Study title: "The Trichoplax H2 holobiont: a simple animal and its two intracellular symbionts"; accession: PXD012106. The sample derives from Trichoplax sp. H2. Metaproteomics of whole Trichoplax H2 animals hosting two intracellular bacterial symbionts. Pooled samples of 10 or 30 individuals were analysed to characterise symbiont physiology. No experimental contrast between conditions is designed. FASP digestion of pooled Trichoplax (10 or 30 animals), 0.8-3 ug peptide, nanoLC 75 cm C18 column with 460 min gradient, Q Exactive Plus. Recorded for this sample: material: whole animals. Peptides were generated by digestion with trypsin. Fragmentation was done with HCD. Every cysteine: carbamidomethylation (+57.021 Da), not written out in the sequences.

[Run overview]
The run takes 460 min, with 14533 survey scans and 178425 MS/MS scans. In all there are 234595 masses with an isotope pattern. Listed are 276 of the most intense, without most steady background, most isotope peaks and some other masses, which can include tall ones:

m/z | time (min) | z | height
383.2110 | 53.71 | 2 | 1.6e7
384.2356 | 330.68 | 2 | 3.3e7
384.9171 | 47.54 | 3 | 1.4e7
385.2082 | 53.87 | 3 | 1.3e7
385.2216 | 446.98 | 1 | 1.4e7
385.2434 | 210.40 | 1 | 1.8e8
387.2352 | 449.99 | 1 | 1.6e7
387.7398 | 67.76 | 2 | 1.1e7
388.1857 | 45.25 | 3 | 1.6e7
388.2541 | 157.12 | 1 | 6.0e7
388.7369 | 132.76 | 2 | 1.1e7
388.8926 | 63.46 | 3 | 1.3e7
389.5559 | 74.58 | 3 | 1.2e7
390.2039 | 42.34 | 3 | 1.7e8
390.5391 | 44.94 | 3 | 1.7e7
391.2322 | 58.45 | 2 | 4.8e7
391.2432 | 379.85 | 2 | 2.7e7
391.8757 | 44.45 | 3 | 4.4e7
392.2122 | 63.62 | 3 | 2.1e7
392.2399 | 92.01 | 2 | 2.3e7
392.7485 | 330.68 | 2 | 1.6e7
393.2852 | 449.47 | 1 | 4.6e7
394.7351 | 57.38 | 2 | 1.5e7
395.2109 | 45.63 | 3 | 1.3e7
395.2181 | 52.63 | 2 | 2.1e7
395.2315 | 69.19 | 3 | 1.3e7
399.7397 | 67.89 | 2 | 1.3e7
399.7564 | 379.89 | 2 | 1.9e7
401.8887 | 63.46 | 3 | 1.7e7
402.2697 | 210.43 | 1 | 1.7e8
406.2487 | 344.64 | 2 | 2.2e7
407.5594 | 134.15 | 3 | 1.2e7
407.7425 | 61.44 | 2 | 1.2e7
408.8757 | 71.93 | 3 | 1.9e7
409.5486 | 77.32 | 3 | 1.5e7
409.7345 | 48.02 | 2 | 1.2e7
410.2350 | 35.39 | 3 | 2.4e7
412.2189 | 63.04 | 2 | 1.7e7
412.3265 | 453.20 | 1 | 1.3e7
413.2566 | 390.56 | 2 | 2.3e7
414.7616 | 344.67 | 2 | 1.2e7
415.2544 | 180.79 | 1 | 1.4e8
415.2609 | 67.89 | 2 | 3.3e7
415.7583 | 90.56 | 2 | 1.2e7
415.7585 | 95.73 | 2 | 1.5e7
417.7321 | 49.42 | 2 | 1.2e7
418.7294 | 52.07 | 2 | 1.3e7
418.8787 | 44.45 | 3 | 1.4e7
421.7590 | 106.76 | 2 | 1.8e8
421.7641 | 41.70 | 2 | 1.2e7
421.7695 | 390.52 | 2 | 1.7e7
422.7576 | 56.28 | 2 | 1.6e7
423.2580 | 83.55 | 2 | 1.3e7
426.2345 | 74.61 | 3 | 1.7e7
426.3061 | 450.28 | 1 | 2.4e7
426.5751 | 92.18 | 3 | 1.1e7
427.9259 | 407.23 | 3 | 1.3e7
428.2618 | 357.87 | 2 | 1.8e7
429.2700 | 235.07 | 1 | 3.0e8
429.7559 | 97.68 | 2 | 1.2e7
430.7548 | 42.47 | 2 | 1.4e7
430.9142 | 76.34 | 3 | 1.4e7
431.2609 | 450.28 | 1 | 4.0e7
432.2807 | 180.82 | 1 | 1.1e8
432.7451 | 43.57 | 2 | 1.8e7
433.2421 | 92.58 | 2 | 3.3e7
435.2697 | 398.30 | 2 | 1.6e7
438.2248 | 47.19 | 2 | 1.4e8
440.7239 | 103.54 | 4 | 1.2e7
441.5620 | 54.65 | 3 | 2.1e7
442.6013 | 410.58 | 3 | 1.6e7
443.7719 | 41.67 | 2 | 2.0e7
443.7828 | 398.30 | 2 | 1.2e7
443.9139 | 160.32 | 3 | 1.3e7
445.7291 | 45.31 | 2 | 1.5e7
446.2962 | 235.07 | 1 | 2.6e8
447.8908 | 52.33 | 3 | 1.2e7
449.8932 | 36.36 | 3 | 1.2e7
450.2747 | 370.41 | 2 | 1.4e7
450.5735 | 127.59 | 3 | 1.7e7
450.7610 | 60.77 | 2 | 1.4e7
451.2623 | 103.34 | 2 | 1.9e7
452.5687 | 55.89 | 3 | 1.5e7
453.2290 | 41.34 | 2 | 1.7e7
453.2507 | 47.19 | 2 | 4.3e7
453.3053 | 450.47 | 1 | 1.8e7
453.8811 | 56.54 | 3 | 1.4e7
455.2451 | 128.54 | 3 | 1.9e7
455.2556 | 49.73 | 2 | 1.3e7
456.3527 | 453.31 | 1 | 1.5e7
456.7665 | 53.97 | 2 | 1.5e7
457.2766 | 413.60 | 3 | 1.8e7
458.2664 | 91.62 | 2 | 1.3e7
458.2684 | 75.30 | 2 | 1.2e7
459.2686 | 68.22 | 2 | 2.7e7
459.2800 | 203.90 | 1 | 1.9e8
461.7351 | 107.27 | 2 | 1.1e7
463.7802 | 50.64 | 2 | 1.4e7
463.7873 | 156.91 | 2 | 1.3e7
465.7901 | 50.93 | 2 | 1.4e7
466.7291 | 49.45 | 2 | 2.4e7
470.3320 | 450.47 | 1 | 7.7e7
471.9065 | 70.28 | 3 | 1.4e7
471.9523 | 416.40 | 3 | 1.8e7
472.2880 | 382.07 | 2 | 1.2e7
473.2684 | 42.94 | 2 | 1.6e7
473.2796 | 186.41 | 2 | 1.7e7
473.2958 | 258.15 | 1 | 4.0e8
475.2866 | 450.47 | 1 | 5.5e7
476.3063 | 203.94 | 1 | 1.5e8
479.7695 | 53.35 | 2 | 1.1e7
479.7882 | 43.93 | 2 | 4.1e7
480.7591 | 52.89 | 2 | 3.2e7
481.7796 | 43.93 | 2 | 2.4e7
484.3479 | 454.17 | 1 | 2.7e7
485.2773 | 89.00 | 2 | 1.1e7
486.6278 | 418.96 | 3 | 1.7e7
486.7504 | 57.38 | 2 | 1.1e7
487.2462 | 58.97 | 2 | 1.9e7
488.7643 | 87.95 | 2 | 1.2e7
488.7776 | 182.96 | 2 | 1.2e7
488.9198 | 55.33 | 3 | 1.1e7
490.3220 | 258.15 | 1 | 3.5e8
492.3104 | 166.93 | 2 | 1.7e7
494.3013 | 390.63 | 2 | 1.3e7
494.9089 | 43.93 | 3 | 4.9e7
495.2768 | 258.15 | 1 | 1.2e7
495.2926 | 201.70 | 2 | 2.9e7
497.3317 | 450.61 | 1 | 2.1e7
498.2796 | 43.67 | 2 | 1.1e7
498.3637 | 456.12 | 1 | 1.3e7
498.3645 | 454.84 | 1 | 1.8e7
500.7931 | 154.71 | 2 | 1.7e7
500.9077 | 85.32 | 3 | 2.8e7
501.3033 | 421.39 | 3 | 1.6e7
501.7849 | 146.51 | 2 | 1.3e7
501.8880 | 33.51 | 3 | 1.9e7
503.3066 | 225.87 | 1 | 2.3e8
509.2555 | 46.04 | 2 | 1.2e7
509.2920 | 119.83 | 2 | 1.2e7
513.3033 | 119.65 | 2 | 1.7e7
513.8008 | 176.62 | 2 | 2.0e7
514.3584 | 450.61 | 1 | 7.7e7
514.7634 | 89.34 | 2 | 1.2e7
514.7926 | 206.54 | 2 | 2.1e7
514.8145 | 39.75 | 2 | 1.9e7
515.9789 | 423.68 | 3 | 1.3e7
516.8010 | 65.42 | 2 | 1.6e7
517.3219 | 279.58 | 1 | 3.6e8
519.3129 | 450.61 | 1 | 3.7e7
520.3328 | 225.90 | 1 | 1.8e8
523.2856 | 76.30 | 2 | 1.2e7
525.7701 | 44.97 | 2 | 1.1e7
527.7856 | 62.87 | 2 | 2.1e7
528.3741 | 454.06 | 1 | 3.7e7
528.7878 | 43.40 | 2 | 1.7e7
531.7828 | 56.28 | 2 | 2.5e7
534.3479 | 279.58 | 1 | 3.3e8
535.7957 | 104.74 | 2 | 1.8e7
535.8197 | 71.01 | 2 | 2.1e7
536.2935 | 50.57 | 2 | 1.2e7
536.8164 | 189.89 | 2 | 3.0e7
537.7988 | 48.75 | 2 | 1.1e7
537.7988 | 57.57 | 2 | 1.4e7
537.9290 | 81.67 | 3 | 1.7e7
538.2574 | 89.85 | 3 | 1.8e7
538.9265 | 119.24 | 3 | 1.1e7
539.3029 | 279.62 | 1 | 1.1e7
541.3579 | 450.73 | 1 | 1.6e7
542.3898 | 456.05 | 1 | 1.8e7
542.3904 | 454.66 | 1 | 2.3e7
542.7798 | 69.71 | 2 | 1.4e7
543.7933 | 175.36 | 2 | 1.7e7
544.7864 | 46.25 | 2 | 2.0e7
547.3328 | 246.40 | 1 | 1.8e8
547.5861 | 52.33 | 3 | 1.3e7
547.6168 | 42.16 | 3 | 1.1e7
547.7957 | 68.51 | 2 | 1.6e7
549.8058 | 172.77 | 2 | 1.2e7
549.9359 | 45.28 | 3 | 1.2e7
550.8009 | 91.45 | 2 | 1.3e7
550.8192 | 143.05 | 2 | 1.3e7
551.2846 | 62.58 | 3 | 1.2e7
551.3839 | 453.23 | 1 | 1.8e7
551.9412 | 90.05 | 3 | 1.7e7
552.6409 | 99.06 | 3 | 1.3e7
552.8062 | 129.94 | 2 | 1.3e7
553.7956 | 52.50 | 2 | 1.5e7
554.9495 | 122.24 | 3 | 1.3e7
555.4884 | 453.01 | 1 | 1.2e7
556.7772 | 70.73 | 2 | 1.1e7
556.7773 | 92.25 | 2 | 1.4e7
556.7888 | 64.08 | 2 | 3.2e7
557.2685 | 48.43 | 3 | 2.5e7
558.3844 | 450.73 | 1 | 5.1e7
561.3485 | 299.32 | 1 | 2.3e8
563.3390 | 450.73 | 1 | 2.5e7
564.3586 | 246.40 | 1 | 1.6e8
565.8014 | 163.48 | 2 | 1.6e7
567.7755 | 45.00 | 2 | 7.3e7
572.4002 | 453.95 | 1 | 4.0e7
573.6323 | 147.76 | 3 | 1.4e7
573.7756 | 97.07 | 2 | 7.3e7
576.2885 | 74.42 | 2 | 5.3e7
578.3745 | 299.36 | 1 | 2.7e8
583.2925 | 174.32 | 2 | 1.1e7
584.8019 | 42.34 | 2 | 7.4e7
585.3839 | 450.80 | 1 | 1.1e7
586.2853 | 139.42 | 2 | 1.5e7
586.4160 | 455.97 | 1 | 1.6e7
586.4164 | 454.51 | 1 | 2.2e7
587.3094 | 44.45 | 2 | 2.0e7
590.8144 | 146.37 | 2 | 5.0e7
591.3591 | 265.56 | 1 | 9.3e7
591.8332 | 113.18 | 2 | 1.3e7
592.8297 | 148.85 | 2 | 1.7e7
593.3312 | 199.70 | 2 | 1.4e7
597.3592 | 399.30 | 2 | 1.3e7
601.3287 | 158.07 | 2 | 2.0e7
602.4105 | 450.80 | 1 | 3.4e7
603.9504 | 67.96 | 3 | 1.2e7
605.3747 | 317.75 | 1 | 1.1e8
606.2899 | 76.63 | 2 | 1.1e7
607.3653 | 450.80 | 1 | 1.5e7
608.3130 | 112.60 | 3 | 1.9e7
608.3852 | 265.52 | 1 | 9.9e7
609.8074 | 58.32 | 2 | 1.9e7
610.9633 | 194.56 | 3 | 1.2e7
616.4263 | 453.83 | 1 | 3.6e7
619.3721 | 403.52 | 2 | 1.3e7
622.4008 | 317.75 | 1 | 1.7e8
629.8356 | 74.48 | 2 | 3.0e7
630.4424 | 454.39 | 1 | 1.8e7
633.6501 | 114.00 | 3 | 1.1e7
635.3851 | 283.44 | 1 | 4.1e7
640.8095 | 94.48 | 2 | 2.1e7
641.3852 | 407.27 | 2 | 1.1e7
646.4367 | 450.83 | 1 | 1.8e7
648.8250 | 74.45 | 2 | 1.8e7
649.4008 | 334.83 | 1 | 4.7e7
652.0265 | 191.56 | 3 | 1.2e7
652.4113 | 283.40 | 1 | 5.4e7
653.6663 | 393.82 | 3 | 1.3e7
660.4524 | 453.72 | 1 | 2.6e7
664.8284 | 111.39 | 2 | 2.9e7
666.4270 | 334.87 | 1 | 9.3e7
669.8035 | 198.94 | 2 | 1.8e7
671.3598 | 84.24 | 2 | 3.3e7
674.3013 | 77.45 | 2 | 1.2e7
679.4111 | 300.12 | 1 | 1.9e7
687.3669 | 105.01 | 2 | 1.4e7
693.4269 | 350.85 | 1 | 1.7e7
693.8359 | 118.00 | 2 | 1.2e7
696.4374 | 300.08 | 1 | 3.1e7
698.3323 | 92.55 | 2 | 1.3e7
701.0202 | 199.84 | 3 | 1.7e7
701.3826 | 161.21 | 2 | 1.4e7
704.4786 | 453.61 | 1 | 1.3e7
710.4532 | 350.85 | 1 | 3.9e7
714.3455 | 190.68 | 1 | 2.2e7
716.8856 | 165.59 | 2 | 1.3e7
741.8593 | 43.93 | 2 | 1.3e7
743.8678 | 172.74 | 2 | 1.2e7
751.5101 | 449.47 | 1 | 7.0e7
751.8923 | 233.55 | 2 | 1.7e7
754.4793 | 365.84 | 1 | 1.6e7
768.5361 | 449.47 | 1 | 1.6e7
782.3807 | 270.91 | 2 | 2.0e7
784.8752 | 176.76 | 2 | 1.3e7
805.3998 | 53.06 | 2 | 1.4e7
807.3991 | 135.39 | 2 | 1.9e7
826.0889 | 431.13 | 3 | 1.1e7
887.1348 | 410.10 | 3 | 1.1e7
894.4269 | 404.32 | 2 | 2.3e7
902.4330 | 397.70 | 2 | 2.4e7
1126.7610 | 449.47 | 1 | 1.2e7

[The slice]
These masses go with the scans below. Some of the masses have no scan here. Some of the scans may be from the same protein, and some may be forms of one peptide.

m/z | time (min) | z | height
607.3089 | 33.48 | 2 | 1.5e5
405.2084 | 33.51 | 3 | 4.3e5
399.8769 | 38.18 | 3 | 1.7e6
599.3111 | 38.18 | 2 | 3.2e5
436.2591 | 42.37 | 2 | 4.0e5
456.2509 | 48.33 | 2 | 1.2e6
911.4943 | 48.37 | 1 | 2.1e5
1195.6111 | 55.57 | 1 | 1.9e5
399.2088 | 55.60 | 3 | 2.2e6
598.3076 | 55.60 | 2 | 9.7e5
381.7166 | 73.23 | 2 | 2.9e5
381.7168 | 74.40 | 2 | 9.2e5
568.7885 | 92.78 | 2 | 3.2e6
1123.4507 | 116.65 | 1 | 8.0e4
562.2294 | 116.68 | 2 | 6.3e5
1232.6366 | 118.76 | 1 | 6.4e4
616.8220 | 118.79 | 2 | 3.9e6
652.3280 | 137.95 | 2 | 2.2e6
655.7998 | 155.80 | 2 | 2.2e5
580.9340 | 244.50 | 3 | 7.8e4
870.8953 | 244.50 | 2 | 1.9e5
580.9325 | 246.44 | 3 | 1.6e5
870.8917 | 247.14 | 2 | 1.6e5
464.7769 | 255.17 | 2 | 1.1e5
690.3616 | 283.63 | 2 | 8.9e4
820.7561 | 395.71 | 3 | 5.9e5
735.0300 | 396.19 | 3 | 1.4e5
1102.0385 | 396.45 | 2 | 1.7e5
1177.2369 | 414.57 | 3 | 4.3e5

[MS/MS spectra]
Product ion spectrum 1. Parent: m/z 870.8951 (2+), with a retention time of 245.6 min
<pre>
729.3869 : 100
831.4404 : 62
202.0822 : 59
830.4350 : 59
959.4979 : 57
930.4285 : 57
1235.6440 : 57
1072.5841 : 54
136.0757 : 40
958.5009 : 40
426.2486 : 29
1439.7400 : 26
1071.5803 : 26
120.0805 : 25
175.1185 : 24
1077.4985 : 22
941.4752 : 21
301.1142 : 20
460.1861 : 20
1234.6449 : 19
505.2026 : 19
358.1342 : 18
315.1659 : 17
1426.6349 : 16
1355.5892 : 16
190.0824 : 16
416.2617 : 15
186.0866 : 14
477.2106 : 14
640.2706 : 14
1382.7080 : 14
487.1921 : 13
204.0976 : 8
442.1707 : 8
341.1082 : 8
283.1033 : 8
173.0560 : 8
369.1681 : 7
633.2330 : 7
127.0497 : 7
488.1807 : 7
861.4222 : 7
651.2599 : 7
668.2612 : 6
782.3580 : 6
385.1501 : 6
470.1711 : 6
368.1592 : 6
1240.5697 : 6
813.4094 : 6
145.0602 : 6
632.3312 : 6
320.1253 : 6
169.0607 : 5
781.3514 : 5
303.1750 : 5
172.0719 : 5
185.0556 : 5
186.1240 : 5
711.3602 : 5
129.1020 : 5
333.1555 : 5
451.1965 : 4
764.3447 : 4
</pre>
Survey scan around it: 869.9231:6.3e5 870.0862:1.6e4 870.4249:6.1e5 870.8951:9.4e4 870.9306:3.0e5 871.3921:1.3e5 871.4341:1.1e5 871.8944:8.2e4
Ion assignments:
mz,ion
120.0805,immonium F
136.0757,immonium Y
175.1185,y1
185.0556,b2-NH3
202.0822,b2
315.1659,b3
426.2486,y4
930.4285,y8
1077.4985,y9
1240.5697,y10
1355.5892,y11
1426.6349,y12
Leading candidate: SNIADYFPEYDGPPR [almost certain, 99%]
Protein: Guanine nucleotide-binding protein subunit alpha (TRIADDRAFT_64258, B3S7R3, Trichoplax adhaerens)

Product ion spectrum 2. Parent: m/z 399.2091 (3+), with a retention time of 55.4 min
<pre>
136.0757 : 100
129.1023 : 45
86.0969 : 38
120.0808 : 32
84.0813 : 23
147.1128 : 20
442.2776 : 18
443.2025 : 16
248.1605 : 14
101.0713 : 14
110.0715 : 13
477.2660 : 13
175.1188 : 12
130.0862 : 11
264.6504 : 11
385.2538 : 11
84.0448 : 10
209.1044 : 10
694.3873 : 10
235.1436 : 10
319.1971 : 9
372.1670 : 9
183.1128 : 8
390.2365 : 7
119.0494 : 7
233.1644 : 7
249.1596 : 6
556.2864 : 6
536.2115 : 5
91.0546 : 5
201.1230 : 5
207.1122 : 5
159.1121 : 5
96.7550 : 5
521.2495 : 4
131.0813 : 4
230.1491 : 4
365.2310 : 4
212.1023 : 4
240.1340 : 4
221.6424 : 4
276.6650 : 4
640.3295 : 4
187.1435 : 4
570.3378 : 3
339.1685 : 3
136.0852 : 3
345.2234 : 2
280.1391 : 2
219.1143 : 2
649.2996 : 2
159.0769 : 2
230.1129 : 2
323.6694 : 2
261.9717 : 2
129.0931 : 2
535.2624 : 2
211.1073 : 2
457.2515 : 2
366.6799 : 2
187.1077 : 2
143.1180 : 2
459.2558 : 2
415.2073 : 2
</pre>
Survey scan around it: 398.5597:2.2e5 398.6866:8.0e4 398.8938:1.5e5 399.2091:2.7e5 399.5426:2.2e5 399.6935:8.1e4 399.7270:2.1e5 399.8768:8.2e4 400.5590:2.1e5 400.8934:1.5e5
Ion assignments:
mz,ion
84.0813,immonium K-NH3
86.0969,immonium L/I
110.0715,immonium H
129.1023,y1-H2O
130.0862,y1-NH3
131.0813,int. SA-CO
136.0757,immonium Y
147.1128,y1
159.0769,int. SA
187.1077,y4-NH3^2
207.1122,a2
209.1044,int. AH
212.1023,int. SAA-H2O
230.1129,int. SAA
230.1491,y2-H2O
248.1605,y2
280.1391,int. AHA
319.1971,y3
372.1670,b3
390.2365,y4
415.2073,a4
443.2025,b4
459.2558,y5-H2O
477.2660,y5
556.2864,b5
640.3295,y6
Leading candidate: YAHAIYSAATK [almost certain, 99%]
Protein: Oligomycin sensitivity conferral protein (TRIADDRAFT_63937, B3RXR9, Trichoplax adhaerens)

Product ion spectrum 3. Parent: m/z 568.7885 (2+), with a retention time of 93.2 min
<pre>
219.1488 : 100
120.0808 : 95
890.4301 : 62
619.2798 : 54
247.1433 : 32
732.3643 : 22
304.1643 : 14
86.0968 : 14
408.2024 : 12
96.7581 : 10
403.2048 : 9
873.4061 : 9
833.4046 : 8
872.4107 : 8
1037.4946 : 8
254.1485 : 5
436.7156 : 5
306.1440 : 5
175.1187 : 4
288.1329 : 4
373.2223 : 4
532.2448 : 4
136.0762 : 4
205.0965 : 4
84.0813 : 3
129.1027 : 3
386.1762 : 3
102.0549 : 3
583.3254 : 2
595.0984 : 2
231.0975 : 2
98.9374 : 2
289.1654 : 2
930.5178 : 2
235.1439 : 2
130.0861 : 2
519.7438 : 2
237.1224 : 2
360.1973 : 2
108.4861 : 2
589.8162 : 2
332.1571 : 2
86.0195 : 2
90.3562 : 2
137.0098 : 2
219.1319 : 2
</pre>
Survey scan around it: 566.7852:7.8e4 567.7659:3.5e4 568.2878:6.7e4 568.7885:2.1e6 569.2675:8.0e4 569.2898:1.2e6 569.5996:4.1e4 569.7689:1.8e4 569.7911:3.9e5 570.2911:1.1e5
Ion assignments:
mz,ion
86.0968,immonium L/I
102.0549,immonium E
120.0808,immonium F
175.1187,y1
205.0965,int. FG
219.1488,a2
247.1433,b2
288.1329,int. FGT-H2O
289.1654,y2
304.1643,b3
306.1440,int. FGT
386.1762,y3-NH3
403.2048,y3
408.2024,y7-H2O^2
436.7156,y8-H2O^2
532.2448,y4
619.2798,y5
732.3643,y6
833.4046,y7
872.4107,y8-H2O
873.4061,y8-NH3
890.4301,y8
1037.4946,y9
Leading candidate: VFGTLSENNR [almost certain, 99%]
Protein: Oligomycin sensitivity conferral protein (TRIADDRAFT_63937, B3RXR9, Trichoplax adhaerens)

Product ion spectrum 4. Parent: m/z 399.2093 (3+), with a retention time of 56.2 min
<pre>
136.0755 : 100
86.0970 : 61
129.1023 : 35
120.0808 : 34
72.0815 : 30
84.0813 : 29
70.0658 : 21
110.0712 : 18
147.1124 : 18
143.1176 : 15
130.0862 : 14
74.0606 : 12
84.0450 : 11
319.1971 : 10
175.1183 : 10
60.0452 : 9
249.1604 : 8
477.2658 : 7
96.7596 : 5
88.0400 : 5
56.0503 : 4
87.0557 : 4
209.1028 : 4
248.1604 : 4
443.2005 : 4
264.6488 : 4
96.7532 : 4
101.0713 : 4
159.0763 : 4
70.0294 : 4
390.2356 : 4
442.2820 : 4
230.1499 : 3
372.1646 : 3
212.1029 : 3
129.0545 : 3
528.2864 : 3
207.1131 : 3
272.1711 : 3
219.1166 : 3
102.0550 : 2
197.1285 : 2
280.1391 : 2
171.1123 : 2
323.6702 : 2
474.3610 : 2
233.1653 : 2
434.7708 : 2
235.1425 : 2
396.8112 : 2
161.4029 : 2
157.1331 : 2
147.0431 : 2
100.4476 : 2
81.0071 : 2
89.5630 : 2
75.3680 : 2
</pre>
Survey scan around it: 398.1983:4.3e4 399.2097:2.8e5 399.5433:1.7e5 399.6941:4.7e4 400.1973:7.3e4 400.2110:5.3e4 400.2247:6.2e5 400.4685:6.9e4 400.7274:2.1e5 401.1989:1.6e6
Same precursor as scan 2. Shared peaks include scan 2's b3, b4, y1, y2, y3, y4 and y5.
Ion assignments:
mz,ion
60.0452,immonium S
74.0606,y1^2
84.0813,immonium K-NH3
86.0970,immonium L/I
110.0712,immonium H
129.1023,y1-H2O
130.0862,y1-NH3
136.0755,immonium Y
147.1124,y1
159.0763,int. SA
207.1131,a2
209.1028,int. AH
230.1499,y2-H2O
248.1604,y2
280.1391,int. AHA
319.1971,y3
372.1646,b3
390.2356,y4
443.2005,b4
477.2658,y5
Leading candidate: YAHAIYSAATK [almost certain, 99%]
Protein: Oligomycin sensitivity conferral protein (TRIADDRAFT_63937, B3RXR9, Trichoplax adhaerens)

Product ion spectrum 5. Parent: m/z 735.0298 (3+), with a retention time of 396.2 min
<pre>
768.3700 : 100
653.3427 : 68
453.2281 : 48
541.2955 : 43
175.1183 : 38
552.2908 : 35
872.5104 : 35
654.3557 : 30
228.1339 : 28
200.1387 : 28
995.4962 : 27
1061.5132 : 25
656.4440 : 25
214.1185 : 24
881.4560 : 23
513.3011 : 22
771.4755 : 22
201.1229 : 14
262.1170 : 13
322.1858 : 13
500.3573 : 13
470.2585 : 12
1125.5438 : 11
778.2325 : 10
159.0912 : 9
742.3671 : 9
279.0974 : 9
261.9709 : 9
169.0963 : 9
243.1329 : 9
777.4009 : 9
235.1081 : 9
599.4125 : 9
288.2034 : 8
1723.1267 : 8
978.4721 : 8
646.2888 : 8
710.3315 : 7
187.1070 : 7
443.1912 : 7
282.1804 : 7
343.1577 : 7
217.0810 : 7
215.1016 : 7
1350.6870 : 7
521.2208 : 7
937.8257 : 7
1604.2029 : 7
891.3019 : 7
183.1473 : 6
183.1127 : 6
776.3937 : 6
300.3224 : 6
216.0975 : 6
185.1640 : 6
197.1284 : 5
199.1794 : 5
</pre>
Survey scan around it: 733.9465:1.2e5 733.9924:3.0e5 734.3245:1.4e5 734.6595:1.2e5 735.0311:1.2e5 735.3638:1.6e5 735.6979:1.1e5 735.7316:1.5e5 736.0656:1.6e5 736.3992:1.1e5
Ion assignments:
mz,ion
169.0963,b2
175.1183,y1
183.1127,int. TV-H2O
200.1387,int. NL-CO
201.1229,int. TV
217.0810,int. DT
228.1339,int. NL
243.1329,int. IE
262.1170,int. FN
279.0974,int. YD
322.1858,y2
343.1577,int. NLD
453.2281,y3
470.2585,int. PTTGI
513.3011,a6
521.2208,int. IEYD
541.2955,b6
552.2908,y4
653.3427,y5
768.3700,y6
881.4560,y7
978.4721,y8-NH3
995.4962,y8
1061.5132,b10
1125.5438,y9-NH3
Leading candidate: APTTGIIEYDFNLDTVMFR [almost certain, 99%]
Protein: Guanine nucleotide-binding protein subunit alpha (TRIADDRAFT_64258, B3S7R3, Trichoplax adhaerens)

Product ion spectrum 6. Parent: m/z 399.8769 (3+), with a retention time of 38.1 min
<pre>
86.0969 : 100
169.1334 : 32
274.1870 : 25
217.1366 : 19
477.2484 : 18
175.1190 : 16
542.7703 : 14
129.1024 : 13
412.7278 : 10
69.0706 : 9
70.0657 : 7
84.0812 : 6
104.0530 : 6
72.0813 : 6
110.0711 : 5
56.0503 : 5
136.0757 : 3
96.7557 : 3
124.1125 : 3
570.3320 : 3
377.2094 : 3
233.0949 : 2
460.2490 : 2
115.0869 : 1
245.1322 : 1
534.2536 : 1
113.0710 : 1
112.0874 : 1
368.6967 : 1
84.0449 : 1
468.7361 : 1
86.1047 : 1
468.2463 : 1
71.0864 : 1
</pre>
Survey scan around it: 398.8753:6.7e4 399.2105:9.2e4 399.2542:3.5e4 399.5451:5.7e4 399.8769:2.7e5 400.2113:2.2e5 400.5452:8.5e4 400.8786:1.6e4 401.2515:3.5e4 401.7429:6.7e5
Ion assignments:
mz,ion
72.0813,immonium V
84.0449,immonium E-H2O
86.0969,immonium L/I
104.0530,immonium M
110.0711,immonium H
112.0874,immonium R-NH3
175.1190,y1
217.1366,a2
245.1322,b2
274.1870,y2
368.6967,y6-NH3^2
377.2094,y6^2
412.7278,y7^2
460.2490,y4
468.2463,y8-H2O^2
468.7361,y8-NH3^2
477.2484,y8^2
534.2536,y9-NH3^2
542.7703,y9^2
Leading candidate: IMEAHRGEVR [almost certain, 99%]
Protein: Oligomycin sensitivity conferral protein (TRIADDRAFT_63937, B3RXR9, Trichoplax adhaerens)

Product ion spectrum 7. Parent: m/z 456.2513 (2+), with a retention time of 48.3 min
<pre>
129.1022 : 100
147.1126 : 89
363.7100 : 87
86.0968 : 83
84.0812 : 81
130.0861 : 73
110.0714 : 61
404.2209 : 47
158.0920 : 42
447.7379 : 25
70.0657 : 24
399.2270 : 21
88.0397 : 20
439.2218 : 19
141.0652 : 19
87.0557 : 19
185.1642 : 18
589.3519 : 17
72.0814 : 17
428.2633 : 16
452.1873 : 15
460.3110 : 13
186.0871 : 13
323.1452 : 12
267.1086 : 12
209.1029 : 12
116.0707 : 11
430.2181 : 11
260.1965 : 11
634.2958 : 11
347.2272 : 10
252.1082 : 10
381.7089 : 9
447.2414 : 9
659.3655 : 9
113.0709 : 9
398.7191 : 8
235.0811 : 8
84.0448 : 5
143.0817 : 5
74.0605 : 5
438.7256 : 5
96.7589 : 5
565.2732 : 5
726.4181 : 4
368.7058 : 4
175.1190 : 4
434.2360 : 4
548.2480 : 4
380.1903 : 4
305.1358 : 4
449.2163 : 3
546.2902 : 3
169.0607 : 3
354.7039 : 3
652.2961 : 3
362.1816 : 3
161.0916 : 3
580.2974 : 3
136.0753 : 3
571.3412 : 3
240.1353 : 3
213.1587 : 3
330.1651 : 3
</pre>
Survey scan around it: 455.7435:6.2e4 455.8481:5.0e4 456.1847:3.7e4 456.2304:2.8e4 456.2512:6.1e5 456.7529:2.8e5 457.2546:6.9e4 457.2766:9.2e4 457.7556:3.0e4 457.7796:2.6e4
Ion assignments:
mz,ion
84.0448,immonium E-H2O
84.0812,immonium K-NH3
86.0968,immonium L/I
87.0557,a1
110.0714,immonium H
129.1022,y1-H2O
130.0861,y1-NH3
147.1126,y1
158.0920,a2
169.0607,b2-NH3
186.0871,b2
209.1029,int. AH
260.1965,y2
267.1086,int. HE
305.1358,b3-H2O
323.1452,b3
330.1651,int. ELS
347.2272,y3
354.7039,y6-H2O^2
362.1816,int. HEL-H2O
363.7100,y6^2
380.1903,int. HEL
399.2270,y7^2
447.2414,prec-H2O^2
447.7379,prec-NH3^2
452.1873,b4
460.3110,y4
548.2480,b5-NH3
565.2732,b5
571.3412,y5-H2O
589.3519,y5
634.2958,b6-H2O
652.2961,b6
726.4181,y6
Leading candidate: NAHELSLK [almost certain, 99%]
Protein: Oligomycin sensitivity conferral protein (TRIADDRAFT_63937, B3RXR9, Trichoplax adhaerens)

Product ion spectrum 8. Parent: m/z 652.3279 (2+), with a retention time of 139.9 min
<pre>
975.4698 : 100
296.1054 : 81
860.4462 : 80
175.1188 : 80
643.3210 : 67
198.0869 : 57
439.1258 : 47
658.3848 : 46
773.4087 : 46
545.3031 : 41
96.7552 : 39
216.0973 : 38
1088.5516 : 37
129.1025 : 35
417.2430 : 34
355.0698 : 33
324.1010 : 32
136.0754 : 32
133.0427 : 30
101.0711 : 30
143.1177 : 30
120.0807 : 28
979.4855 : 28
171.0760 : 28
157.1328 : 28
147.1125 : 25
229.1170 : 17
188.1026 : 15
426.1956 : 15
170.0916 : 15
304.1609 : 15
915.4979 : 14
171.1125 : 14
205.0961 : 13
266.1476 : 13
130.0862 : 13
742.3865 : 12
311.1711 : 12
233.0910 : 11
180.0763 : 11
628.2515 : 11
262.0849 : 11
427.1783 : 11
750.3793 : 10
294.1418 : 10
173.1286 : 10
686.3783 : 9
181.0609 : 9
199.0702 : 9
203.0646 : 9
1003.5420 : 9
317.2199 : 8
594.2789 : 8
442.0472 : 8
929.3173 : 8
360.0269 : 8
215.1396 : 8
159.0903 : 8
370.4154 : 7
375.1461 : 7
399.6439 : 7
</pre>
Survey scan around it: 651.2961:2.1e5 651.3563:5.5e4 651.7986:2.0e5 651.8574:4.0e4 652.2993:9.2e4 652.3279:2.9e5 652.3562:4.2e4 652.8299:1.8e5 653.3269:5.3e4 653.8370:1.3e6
Ion assignments:
mz,ion
101.0711,a1
175.1188,y1
188.1026,a2
198.0869,b2-H2O
199.0702,b2-NH3
203.0646,int. DS
216.0973,b2
229.1170,int. ID
304.1609,y2
311.1711,b3-H2O
417.2430,y3
426.1956,b4-H2O
427.1783,b4-NH3
545.3031,y4
628.2515,b6-H2O
643.3210,prec-H2O^2
658.3848,y5
773.4087,y6
860.4462,y7
975.4698,y8
1088.5516,y9
Leading candidate: QSIDSDIQLER [almost certain, 99%]
Protein: Oligomycin sensitivity conferral protein (TRIADDRAFT_63937, B3RXR9, Trichoplax adhaerens)

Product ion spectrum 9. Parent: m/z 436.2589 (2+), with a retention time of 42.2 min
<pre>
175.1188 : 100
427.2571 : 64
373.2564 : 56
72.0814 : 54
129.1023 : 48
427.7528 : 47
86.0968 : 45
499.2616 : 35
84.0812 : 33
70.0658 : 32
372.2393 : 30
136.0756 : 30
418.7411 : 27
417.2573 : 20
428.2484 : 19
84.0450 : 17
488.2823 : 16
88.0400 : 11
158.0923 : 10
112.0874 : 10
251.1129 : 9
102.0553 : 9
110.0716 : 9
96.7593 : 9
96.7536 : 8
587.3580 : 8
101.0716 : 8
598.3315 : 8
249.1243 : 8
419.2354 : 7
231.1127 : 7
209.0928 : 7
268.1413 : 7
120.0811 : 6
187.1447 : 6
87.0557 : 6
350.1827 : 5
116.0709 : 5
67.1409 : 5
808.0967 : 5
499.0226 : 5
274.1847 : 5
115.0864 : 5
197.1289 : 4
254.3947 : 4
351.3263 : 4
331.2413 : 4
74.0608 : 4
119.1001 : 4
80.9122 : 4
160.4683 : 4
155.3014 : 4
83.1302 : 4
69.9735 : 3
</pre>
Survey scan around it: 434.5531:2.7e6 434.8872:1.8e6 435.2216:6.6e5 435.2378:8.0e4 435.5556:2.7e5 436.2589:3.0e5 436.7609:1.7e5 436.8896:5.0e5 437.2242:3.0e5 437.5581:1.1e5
Ion assignments:
mz,ion
72.0814,immonium V
84.0450,immonium Q-NH3
88.0400,immonium D
101.0716,a1
112.0874,immonium R-NH3
158.0923,y1-NH3
175.1188,y1
268.1413,b2-NH3
274.1847,y2
373.2564,y3
427.2571,prec-H2O^2
488.2823,y4
499.2616,b4
587.3580,y5
598.3315,b5
Leading candidate: QRVDVVR [almost certain, 99%]
Protein: Guanine nucleotide-binding protein subunit alpha (TRIADDRAFT_64258, B3S7R3, Trichoplax adhaerens)

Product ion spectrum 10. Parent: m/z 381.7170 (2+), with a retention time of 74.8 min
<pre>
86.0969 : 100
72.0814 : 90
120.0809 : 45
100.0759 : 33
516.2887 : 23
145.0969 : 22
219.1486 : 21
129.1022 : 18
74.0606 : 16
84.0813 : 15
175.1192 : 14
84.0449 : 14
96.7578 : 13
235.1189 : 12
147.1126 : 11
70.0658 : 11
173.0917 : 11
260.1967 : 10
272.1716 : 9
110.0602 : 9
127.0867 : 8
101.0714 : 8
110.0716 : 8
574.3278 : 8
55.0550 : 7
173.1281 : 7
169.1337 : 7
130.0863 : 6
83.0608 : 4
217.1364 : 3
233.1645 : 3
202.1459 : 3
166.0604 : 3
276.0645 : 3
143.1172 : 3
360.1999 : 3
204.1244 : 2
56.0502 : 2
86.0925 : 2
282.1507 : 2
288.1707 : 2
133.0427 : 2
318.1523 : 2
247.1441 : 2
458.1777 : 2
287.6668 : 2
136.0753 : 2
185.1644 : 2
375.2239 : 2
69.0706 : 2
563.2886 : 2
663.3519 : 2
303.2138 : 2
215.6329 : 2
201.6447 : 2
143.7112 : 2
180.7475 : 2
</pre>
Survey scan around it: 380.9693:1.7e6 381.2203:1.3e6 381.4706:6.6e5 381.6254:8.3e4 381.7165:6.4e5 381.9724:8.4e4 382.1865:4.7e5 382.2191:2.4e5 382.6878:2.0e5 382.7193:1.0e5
Ion assignments:
mz,ion
72.0814,immonium V
84.0449,immonium Q-NH3
101.0714,immonium Q
120.0809,immonium F
175.1192,y1
219.1486,a2
247.1441,b2
360.1999,y3
516.2887,y5
663.3519,y6
Leading candidate: VFGVQGR [highly likely, 90%]
Protein: Oligomycin sensitivity conferral protein (TRIADDRAFT_63937, B3RXR9, Trichoplax adhaerens)

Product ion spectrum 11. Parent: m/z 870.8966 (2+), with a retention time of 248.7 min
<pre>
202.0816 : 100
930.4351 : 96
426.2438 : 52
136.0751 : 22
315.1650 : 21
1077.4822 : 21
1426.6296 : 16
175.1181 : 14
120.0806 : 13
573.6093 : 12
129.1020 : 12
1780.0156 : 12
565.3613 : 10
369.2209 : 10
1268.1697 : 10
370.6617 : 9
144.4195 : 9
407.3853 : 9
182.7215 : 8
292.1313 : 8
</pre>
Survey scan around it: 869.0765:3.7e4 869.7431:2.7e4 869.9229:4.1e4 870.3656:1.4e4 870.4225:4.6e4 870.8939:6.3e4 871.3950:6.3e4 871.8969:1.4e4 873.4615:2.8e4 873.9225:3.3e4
Same precursor as scan 1, but 3 min later. Shared peaks include that scan's b2, b3, y1, y4, y8, y9 and y12.
Ion assignments:
mz,ion
120.0806,immonium F
136.0751,immonium Y
175.1181,y1
202.0816,b2
315.1650,b3
369.2209,y3
426.2438,y4
930.4351,y8
1077.4822,y9
1426.6296,y12
Leading candidate: SNIADYFPEYDGPPR [almost certain, 99%]
Protein: Guanine nucleotide-binding protein subunit alpha (TRIADDRAFT_64258, B3S7R3, Trichoplax adhaerens)

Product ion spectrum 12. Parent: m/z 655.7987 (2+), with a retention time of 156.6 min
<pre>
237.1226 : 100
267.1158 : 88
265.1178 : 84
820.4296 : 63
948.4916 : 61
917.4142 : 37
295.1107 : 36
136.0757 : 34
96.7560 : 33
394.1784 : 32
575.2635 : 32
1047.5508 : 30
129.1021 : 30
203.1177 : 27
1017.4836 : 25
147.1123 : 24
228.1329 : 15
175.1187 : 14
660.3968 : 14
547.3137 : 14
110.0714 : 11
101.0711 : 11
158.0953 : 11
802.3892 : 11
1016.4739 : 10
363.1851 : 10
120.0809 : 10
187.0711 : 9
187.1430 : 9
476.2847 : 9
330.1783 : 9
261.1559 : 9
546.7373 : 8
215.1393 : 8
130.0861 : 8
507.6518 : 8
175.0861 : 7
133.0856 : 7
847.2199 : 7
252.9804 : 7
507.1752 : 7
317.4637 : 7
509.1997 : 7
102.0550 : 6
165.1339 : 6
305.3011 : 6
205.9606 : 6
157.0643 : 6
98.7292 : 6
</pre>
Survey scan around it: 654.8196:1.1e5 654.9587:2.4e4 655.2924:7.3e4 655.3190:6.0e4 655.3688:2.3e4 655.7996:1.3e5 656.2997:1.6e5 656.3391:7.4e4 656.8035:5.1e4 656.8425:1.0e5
Ion assignments:
mz,ion
102.0550,immonium E
120.0809,immonium F
129.1021,y1-H2O
130.0861,y1-NH3
147.1123,y1
267.1158,a2
295.1107,b2
330.1783,b3-CH4SO
363.1851,y3
394.1784,b3
509.1997,b4
575.2635,y5
802.3892,y7
917.4142,y8
1016.4739,y9
Leading candidate: M[Oxidation]FVDLNPDSEK [almost certain, 99%]
Protein: Guanine nucleotide-binding protein subunit alpha (TRIADDRAFT_64258, B3S7R3, Trichoplax adhaerens)
Another precursor seems to contribute: TYVQCIATISR, 2+, precursor 656.34. Ions: y1 175.1187, b2 265.1178, y5 547.3137, y6 660.3968, y7 820.4296, y8 948.4916, y9 1047.5508

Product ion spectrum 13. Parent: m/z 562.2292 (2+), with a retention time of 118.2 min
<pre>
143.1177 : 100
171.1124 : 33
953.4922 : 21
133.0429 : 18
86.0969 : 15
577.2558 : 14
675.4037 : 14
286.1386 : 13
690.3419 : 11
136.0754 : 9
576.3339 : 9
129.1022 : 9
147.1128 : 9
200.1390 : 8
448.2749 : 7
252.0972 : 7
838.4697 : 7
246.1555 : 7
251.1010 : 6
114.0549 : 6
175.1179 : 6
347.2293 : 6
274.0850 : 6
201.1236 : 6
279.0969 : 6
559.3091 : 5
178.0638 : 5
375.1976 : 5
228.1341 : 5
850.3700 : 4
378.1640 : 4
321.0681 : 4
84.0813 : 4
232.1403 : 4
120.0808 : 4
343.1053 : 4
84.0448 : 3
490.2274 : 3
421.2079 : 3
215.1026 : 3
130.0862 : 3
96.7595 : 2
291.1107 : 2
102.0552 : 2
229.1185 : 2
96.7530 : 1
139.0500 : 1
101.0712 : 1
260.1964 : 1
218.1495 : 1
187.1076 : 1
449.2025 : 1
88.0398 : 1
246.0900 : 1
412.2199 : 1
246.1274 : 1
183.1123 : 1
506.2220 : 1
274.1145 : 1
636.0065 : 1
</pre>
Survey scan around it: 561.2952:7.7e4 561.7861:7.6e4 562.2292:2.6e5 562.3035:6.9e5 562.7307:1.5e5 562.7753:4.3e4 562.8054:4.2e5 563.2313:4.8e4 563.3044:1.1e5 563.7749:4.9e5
Ion assignments:
mz,ion
84.0448,immonium E-H2O
86.0969,immonium L/I
88.0398,immonium D
102.0552,immonium E
114.0549,b1
133.0429,immonium C(cam)
175.1179,y1
246.0900,a2
246.1555,y2
274.0850,b2
375.1976,y3
490.2274,y4
577.2558,y5
690.3419,y6
850.3700,y7
Leading candidate: [Acetyl]-ACCLSDEAR [almost certain, 99%]
Protein: Guanine nucleotide-binding protein subunit alpha (TRIADDRAFT_64258, B3S7R3, Trichoplax adhaerens)

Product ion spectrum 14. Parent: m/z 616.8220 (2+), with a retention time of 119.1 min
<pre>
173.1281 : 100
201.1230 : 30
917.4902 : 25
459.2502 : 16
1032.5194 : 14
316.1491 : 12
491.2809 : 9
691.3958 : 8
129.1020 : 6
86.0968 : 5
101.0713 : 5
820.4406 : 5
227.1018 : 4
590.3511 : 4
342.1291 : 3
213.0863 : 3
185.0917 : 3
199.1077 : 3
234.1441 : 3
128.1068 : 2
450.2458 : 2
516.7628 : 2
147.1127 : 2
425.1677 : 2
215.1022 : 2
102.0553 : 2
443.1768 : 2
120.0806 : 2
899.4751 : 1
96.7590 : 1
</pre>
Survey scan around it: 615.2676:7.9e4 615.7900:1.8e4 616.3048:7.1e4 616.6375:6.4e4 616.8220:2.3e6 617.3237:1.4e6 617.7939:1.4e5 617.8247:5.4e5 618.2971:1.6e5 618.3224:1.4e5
Ion assignments:
mz,ion
86.0968,immonium L/I
102.0553,immonium E
129.1020,y1-H2O
147.1127,y1
173.1281,a2
185.0917,int. DP-CO
199.1077,int. PE-CO
201.1230,b2
213.0863,int. DP
215.1022,int. VD
227.1018,int. PE
234.1441,y2
316.1491,b3
342.1291,int. DPE
443.1768,int. DPET
450.2458,y9-H2O^2
459.2502,y9^2
491.2809,y5
516.7628,y10^2
590.3511,y6
691.3958,y7
820.4406,y8
899.4751,y9-H2O
917.4902,y9
1032.5194,y10
Leading candidate: TVDPETVGSLSK [almost certain, 99%]
Protein: Guanine nucleotide-binding protein subunit alpha (TRIADDRAFT_64258, B3S7R3, Trichoplax adhaerens)

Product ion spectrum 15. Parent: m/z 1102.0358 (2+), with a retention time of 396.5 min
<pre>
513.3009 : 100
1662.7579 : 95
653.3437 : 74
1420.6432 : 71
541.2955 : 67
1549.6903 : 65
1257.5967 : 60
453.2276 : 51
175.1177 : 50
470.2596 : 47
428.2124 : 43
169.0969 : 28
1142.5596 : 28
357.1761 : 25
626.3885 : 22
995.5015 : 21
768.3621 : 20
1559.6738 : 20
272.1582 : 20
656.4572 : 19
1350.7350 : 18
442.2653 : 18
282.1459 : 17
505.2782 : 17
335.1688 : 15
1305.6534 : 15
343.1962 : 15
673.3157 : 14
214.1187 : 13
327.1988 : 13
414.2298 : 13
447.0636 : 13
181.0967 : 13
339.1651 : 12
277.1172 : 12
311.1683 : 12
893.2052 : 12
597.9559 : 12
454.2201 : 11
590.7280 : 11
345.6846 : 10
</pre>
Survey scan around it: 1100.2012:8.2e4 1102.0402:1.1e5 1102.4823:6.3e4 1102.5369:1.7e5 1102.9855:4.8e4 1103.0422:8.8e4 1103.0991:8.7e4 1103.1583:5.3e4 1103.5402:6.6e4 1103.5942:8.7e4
The same neutral mass as scan 5, in a different charge state and at about the same time. The peaks in common include that scan's b2, b6, y1, y3, y5, y6 and y8.
Ion assignments:
mz,ion
169.0969,b2
175.1177,y1
272.1582,int. TGI
357.1761,int. PTTG
428.2124,b5
453.2276,y3
470.2596,int. PTTGI
513.3009,a6
541.2955,b6
653.3437,y5
768.3621,y6
995.5015,y8
1142.5596,y9
1257.5967,y10
1420.6432,y11
1549.6903,y12
1662.7579,y13
Leading candidate: APTTGIIEYDFNLDTVMFR [almost certain, 99%]
Protein: Guanine nucleotide-binding protein subunit alpha (TRIADDRAFT_64258, B3S7R3, Trichoplax adhaerens)

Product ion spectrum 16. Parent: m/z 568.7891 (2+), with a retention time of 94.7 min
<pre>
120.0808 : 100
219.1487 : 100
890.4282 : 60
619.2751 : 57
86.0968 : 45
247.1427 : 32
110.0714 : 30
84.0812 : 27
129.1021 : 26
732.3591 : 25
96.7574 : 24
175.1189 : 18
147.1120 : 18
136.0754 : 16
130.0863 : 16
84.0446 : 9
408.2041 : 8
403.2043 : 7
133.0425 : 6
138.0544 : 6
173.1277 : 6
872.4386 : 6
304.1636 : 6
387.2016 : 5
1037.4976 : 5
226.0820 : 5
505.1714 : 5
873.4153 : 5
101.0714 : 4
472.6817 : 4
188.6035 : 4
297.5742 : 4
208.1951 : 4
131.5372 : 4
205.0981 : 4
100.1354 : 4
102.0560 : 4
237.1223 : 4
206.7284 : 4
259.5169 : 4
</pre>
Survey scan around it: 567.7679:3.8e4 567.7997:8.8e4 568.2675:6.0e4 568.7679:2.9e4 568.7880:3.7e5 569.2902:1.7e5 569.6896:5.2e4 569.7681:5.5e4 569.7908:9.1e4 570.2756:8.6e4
Same precursor as scan 3, but 2 min later. Shared peaks include scan 3's b2, b3, y1, y3, y5, y6, y8 and y9.
Ion assignments:
mz,ion
84.0446,immonium E-H2O
86.0968,immonium L/I
102.0560,immonium E
120.0808,immonium F
175.1189,y1
205.0981,int. FG
219.1487,a2
247.1427,b2
304.1636,b3
387.2016,b4-H2O
403.2043,y3
408.2041,y7-H2O^2
619.2751,y5
732.3591,y6
890.4282,y8
1037.4976,y9
Leading candidate: VFGTLSENNR [almost certain, 99%]
Protein: Oligomycin sensitivity conferral protein (TRIADDRAFT_63937, B3RXR9, Trichoplax adhaerens)

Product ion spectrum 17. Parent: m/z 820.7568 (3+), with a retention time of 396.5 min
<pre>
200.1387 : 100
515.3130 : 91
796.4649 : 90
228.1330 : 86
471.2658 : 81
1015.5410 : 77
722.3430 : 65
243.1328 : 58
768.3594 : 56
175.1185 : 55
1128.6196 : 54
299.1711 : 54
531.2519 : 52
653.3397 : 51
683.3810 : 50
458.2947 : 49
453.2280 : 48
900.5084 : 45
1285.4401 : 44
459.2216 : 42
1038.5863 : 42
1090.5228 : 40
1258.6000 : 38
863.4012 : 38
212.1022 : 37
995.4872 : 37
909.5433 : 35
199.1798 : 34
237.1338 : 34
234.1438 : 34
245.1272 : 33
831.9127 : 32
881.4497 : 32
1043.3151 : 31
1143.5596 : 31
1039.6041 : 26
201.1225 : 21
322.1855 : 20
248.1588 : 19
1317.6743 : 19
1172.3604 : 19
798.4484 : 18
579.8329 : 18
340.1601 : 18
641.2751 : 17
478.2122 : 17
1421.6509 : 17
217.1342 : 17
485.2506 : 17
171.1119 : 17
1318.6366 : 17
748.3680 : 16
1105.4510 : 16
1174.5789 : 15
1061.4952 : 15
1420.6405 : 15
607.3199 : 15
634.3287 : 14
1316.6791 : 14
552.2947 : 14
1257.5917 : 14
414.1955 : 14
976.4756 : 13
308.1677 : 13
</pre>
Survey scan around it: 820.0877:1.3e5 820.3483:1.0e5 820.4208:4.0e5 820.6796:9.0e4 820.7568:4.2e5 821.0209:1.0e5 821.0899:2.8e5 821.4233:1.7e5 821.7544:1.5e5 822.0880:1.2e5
Ion assignments:
mz,ion
175.1185,y1
322.1855,y2
453.2280,y3
552.2947,y4
653.3397,y5
683.3810,b7
768.3594,y6
796.4649,b8
881.4497,y7
909.5433,b9
995.4872,y8
1038.5863,b10
1257.5917,y10
1258.6000,y10 M+1
1316.6791,b12
1317.6743,b12 M+1
1420.6405,y11
1421.6509,y11 M+1
Leading candidate: VRAPTTGIIEYDFNLDTVMFR picked at isotope +2 [almost certain, 99%]
Protein: Guanine nucleotide-binding protein subunit alpha (TRIADDRAFT_64258, B3S7R3, Trichoplax adhaerens)

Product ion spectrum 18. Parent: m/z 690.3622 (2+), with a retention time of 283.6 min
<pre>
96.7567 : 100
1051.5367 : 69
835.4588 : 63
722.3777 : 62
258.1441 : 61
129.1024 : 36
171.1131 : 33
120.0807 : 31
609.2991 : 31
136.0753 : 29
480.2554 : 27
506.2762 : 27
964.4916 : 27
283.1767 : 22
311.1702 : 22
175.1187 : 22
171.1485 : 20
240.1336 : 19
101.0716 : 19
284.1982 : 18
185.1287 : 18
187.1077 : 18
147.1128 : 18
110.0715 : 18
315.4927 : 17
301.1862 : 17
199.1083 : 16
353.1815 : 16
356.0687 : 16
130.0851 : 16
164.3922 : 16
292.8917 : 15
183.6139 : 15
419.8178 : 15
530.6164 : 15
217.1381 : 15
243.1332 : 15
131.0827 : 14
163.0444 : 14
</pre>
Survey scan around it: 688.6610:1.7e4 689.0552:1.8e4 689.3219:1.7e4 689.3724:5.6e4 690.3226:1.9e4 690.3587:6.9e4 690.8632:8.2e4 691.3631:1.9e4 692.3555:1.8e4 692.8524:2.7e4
Ion assignments:
mz,ion
120.0807,immonium F
171.1131,b2
175.1187,y1
240.1336,b3-H2O
243.1332,int. EI
258.1441,b3
311.1702,b4-H2O
353.1815,y6-NH3^2
480.2554,y4
609.2991,y5
722.3777,y6
835.4588,y7
964.4916,y8
1051.5367,y9
Leading candidate: LGSASEIIEAFSR [almost certain, 99%]
Protein: Oligomycin sensitivity conferral protein (TRIADDRAFT_63937, B3RXR9, Trichoplax adhaerens)

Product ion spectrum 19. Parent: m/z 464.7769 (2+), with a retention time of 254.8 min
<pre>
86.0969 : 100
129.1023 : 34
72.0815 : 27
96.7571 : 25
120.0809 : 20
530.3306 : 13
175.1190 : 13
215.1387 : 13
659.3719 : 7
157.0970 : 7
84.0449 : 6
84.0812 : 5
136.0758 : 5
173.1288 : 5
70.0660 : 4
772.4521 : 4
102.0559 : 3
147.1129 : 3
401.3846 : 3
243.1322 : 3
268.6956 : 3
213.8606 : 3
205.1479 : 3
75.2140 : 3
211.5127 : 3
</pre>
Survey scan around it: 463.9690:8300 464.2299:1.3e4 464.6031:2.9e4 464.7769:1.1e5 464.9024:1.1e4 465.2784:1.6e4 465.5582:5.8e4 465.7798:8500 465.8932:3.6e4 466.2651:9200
Ion assignments:
mz,ion
72.0815,immonium V
84.0449,immonium E-H2O
86.0969,immonium L/I
102.0559,immonium E
129.1023,a2
157.0970,b2
175.1190,y1
215.1387,int. LE-CO
243.1322,int. LE
530.3306,y4
659.3719,y5
772.4521,y6
Leading candidate: GVLEELLR [almost certain, 98%]
Protein: Oligomycin sensitivity conferral protein (TRIADDRAFT_63937, B3RXR9, Trichoplax adhaerens)

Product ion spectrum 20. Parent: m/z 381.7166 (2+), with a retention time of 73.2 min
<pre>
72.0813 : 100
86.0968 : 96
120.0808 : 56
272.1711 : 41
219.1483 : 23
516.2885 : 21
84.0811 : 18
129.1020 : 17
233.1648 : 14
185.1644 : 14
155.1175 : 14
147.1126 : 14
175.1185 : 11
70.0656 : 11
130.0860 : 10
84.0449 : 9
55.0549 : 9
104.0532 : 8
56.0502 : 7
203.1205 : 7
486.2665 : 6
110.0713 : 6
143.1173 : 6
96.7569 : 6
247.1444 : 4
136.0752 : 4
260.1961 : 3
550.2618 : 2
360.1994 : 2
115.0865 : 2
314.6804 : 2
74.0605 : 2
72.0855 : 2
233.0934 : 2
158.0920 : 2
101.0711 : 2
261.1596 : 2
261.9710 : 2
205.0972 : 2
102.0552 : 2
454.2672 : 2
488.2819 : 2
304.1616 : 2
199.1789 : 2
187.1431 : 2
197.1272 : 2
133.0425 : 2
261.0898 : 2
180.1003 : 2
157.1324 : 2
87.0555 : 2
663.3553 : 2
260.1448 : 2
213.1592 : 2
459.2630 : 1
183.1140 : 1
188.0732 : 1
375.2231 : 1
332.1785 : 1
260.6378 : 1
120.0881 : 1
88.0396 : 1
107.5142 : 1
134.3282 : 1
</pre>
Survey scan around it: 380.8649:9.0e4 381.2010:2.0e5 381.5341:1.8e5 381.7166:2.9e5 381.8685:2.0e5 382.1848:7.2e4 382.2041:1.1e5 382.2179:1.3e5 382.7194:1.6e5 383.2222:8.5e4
The same precursor as scan 10, but 2 min earlier. The peaks in common include scan 10's b2, y1, y3, y5 and y6.
Ion assignments:
mz,ion
72.0813,immonium V
84.0449,immonium Q-NH3
101.0711,immonium Q
120.0808,immonium F
158.0920,y1-NH3
175.1185,y1
219.1483,a2
247.1444,b2
304.1616,b3
332.1785,y6^2
360.1994,y3
459.2630,y4
516.2885,y5
663.3553,y6
Leading candidate: VFGVQGR [almost certain, 98%]
Protein: Oligomycin sensitivity conferral protein (TRIADDRAFT_63937, B3RXR9, Trichoplax adhaerens)

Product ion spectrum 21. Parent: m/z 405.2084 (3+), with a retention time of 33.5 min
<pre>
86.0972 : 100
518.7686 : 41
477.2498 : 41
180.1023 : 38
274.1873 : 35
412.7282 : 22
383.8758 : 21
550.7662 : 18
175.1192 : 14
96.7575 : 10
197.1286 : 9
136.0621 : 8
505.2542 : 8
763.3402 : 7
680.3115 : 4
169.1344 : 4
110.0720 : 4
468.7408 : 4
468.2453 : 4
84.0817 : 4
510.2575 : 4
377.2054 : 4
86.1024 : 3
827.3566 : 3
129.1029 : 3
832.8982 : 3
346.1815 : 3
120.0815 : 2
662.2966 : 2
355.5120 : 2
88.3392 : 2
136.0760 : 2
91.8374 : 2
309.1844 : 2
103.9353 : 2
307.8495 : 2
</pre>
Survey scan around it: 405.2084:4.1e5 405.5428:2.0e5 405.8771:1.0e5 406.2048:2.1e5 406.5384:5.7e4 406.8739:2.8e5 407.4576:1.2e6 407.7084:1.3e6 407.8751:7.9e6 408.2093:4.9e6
Relative to scan 6, the neutral mass is about 15.99 Da heavier. Shared peaks include that scan's y1, y2, y6^2, y7^2 and y8^2. Shifted by that mass, divided by the ion's charge: that scan's y9^2 to 550.7662.
Ion assignments:
mz,ion
86.0972,immonium L/I
110.0720,immonium H
175.1192,y1
197.1286,b2-CH4SO
274.1873,y2
377.2054,y6^2
383.8758,prec-CH4SO^3
412.7282,y7^2
468.2453,y8-H2O^2
468.7408,y8-NH3^2
477.2498,y8^2
518.7686,y9-CH4SO^2
550.7662,y9^2
Leading candidate: IM[Oxidation]EAHRGEVR [almost certain, 99%]
Protein: Oligomycin sensitivity conferral protein (TRIADDRAFT_63937, B3RXR9, Trichoplax adhaerens)

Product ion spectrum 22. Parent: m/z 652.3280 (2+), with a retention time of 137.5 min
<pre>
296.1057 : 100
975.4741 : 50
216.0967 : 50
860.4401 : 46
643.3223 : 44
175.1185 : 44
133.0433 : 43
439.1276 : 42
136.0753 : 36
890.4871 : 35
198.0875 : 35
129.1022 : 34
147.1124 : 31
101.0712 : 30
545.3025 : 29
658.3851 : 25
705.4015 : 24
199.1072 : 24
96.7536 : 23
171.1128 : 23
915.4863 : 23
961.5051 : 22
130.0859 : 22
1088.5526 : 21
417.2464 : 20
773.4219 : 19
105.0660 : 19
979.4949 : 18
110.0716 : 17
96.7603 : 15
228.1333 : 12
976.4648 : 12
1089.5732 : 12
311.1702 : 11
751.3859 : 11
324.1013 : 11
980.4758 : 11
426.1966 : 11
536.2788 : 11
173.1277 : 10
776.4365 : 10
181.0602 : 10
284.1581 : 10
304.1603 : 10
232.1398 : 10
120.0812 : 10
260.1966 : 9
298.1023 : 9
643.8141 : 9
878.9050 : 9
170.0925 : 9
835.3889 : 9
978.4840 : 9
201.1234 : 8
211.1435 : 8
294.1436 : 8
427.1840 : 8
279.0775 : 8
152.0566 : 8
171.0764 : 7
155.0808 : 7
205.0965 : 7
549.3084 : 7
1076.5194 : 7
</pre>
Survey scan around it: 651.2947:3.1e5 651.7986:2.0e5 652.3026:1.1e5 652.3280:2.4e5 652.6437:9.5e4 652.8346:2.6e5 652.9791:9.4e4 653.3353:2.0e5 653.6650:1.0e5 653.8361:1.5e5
Same precursor as scan 8, but 2 min earlier. Shared peaks include that scan's y1, y2, y3, y4, y5, y7, y8 and y9.
Ion assignments:
mz,ion
101.0712,a1
175.1185,y1
198.0875,b2-H2O
216.0967,b2
304.1603,y2
311.1702,b3-H2O
417.2464,y3
426.1966,b4-H2O
427.1840,b4-NH3
545.3025,y4
643.3223,prec-H2O^2
643.8141,prec-NH3^2
658.3851,y5
860.4401,y7
975.4741,y8
1088.5526,y9
Leading candidate: QSIDSDIQLER [almost certain, 99%]
Protein: Oligomycin sensitivity conferral protein (TRIADDRAFT_63937, B3RXR9, Trichoplax adhaerens)

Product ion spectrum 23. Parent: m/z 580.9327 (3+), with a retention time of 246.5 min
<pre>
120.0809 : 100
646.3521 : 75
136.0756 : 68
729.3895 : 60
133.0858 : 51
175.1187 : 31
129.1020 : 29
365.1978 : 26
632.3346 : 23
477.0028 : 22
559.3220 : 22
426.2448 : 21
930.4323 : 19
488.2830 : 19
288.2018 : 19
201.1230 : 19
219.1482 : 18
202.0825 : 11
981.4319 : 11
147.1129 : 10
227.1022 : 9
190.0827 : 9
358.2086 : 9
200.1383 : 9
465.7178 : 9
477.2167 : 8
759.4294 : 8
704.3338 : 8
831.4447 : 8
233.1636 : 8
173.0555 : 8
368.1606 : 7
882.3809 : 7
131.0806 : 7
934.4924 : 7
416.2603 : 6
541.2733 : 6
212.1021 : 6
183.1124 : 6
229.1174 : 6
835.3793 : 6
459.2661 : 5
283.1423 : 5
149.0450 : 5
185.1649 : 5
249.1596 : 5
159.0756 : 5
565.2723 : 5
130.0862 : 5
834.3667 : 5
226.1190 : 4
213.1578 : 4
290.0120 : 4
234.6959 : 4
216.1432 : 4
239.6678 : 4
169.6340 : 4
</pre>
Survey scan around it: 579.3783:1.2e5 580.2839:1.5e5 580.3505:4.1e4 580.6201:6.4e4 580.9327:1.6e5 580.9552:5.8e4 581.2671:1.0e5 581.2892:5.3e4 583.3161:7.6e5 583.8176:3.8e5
The same neutral mass as scan 1, at another charge. Shared peaks include that scan's b2, y1, y4 and y8.
Ion assignments:
mz,ion
120.0809,immonium F
136.0756,immonium Y
175.1187,y1
202.0825,b2
426.2448,y4
465.7178,y8^2
541.2733,y5
704.3338,y6
930.4323,y8
Leading candidate: SNIADYFPEYDGPPR [highly likely, 90%]
Protein: Guanine nucleotide-binding protein subunit alpha (TRIADDRAFT_64258, B3S7R3, Trichoplax adhaerens)

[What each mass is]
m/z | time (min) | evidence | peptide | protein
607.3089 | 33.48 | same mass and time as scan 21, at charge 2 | IM[Oxidation]EAHRGEVR | Oligomycin sensitivity conferral protein (B3RXR9)
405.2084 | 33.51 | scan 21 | IM[Oxidation]EAHRGEVR | Oligomycin sensitivity conferral protein (B3RXR9)
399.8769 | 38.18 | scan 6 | IMEAHRGEVR | Oligomycin sensitivity conferral protein (B3RXR9)
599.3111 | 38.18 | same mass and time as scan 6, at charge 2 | IMEAHRGEVR | Oligomycin sensitivity conferral protein (B3RXR9)
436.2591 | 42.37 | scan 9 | QRVDVVR | Guanine nucleotide-binding protein subunit alpha (B3S7R3)
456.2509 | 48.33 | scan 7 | NAHELSLK | Oligomycin sensitivity conferral protein (B3RXR9)
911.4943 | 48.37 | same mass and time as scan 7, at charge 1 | NAHELSLK | Oligomycin sensitivity conferral protein (B3RXR9)
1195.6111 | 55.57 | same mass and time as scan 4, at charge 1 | YAHAIYSAATK | Oligomycin sensitivity conferral protein (B3RXR9)
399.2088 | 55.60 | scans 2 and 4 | YAHAIYSAATK | Oligomycin sensitivity conferral protein (B3RXR9)
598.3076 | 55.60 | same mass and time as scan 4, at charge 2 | YAHAIYSAATK | Oligomycin sensitivity conferral protein (B3RXR9)
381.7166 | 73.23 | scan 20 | VFGVQGR | Oligomycin sensitivity conferral protein (B3RXR9)
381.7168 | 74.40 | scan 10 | VFGVQGR | Oligomycin sensitivity conferral protein (B3RXR9)
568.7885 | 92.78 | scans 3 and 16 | VFGTLSENNR | Oligomycin sensitivity conferral protein (B3RXR9)
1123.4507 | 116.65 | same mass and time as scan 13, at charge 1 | [Acetyl]-ACCLSDEAR | Guanine nucleotide-binding protein subunit alpha (B3S7R3)
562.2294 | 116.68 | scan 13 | [Acetyl]-ACCLSDEAR | Guanine nucleotide-binding protein subunit alpha (B3S7R3)
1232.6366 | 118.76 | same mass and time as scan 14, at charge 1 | TVDPETVGSLSK | Guanine nucleotide-binding protein subunit alpha (B3S7R3)
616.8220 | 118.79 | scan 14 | TVDPETVGSLSK | Guanine nucleotide-binding protein subunit alpha (B3S7R3)
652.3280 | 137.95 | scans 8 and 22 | QSIDSDIQLER | Oligomycin sensitivity conferral protein (B3RXR9)
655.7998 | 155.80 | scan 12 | M[Oxidation]FVDLNPDSEK | Guanine nucleotide-binding protein subunit alpha (B3S7R3)
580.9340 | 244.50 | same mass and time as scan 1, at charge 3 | SNIADYFPEYDGPPR | Guanine nucleotide-binding protein subunit alpha (B3S7R3)
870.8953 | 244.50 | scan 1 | SNIADYFPEYDGPPR | Guanine nucleotide-binding protein subunit alpha (B3S7R3)
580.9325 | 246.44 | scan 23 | SNIADYFPEYDGPPR | Guanine nucleotide-binding protein subunit alpha (B3S7R3)
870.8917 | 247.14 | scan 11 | SNIADYFPEYDGPPR | Guanine nucleotide-binding protein subunit alpha (B3S7R3)
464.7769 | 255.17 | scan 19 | GVLEELLR | Oligomycin sensitivity conferral protein (B3RXR9)
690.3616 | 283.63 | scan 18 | LGSASEIIEAFSR | Oligomycin sensitivity conferral protein (B3RXR9)
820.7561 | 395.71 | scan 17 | VRAPTTGIIEYDFNLDTVMFR picked at isotope +2 | Guanine nucleotide-binding protein subunit alpha (B3S7R3)
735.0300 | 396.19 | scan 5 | APTTGIIEYDFNLDTVMFR | Guanine nucleotide-binding protein subunit alpha (B3S7R3)
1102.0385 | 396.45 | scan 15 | APTTGIIEYDFNLDTVMFR | Guanine nucleotide-binding protein subunit alpha (B3S7R3)
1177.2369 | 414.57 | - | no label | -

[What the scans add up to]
- Scans 1, 5, 9, 11, 12, 13, 14, 15, 17 and 23: 7 peptides of Guanine nucleotide-binding protein subunit alpha (TRIADDRAFT_64258, B3S7R3, Trichoplax adhaerens). These scans cover residues 2-10, 102-120, 176-196, 280-294 and 306-316 of its 353 residues.
- Scans 2, 3, 4, 6, 7, 8, 10, 16, 18, 19, 20, 21 and 22: 8 peptides of Oligomycin sensitivity conferral protein (TRIADDRAFT_63937, B3RXR9, Trichoplax adhaerens). These scans cover residues 43-60, 76-86, 100-107 and 110-150 of its 223 residues.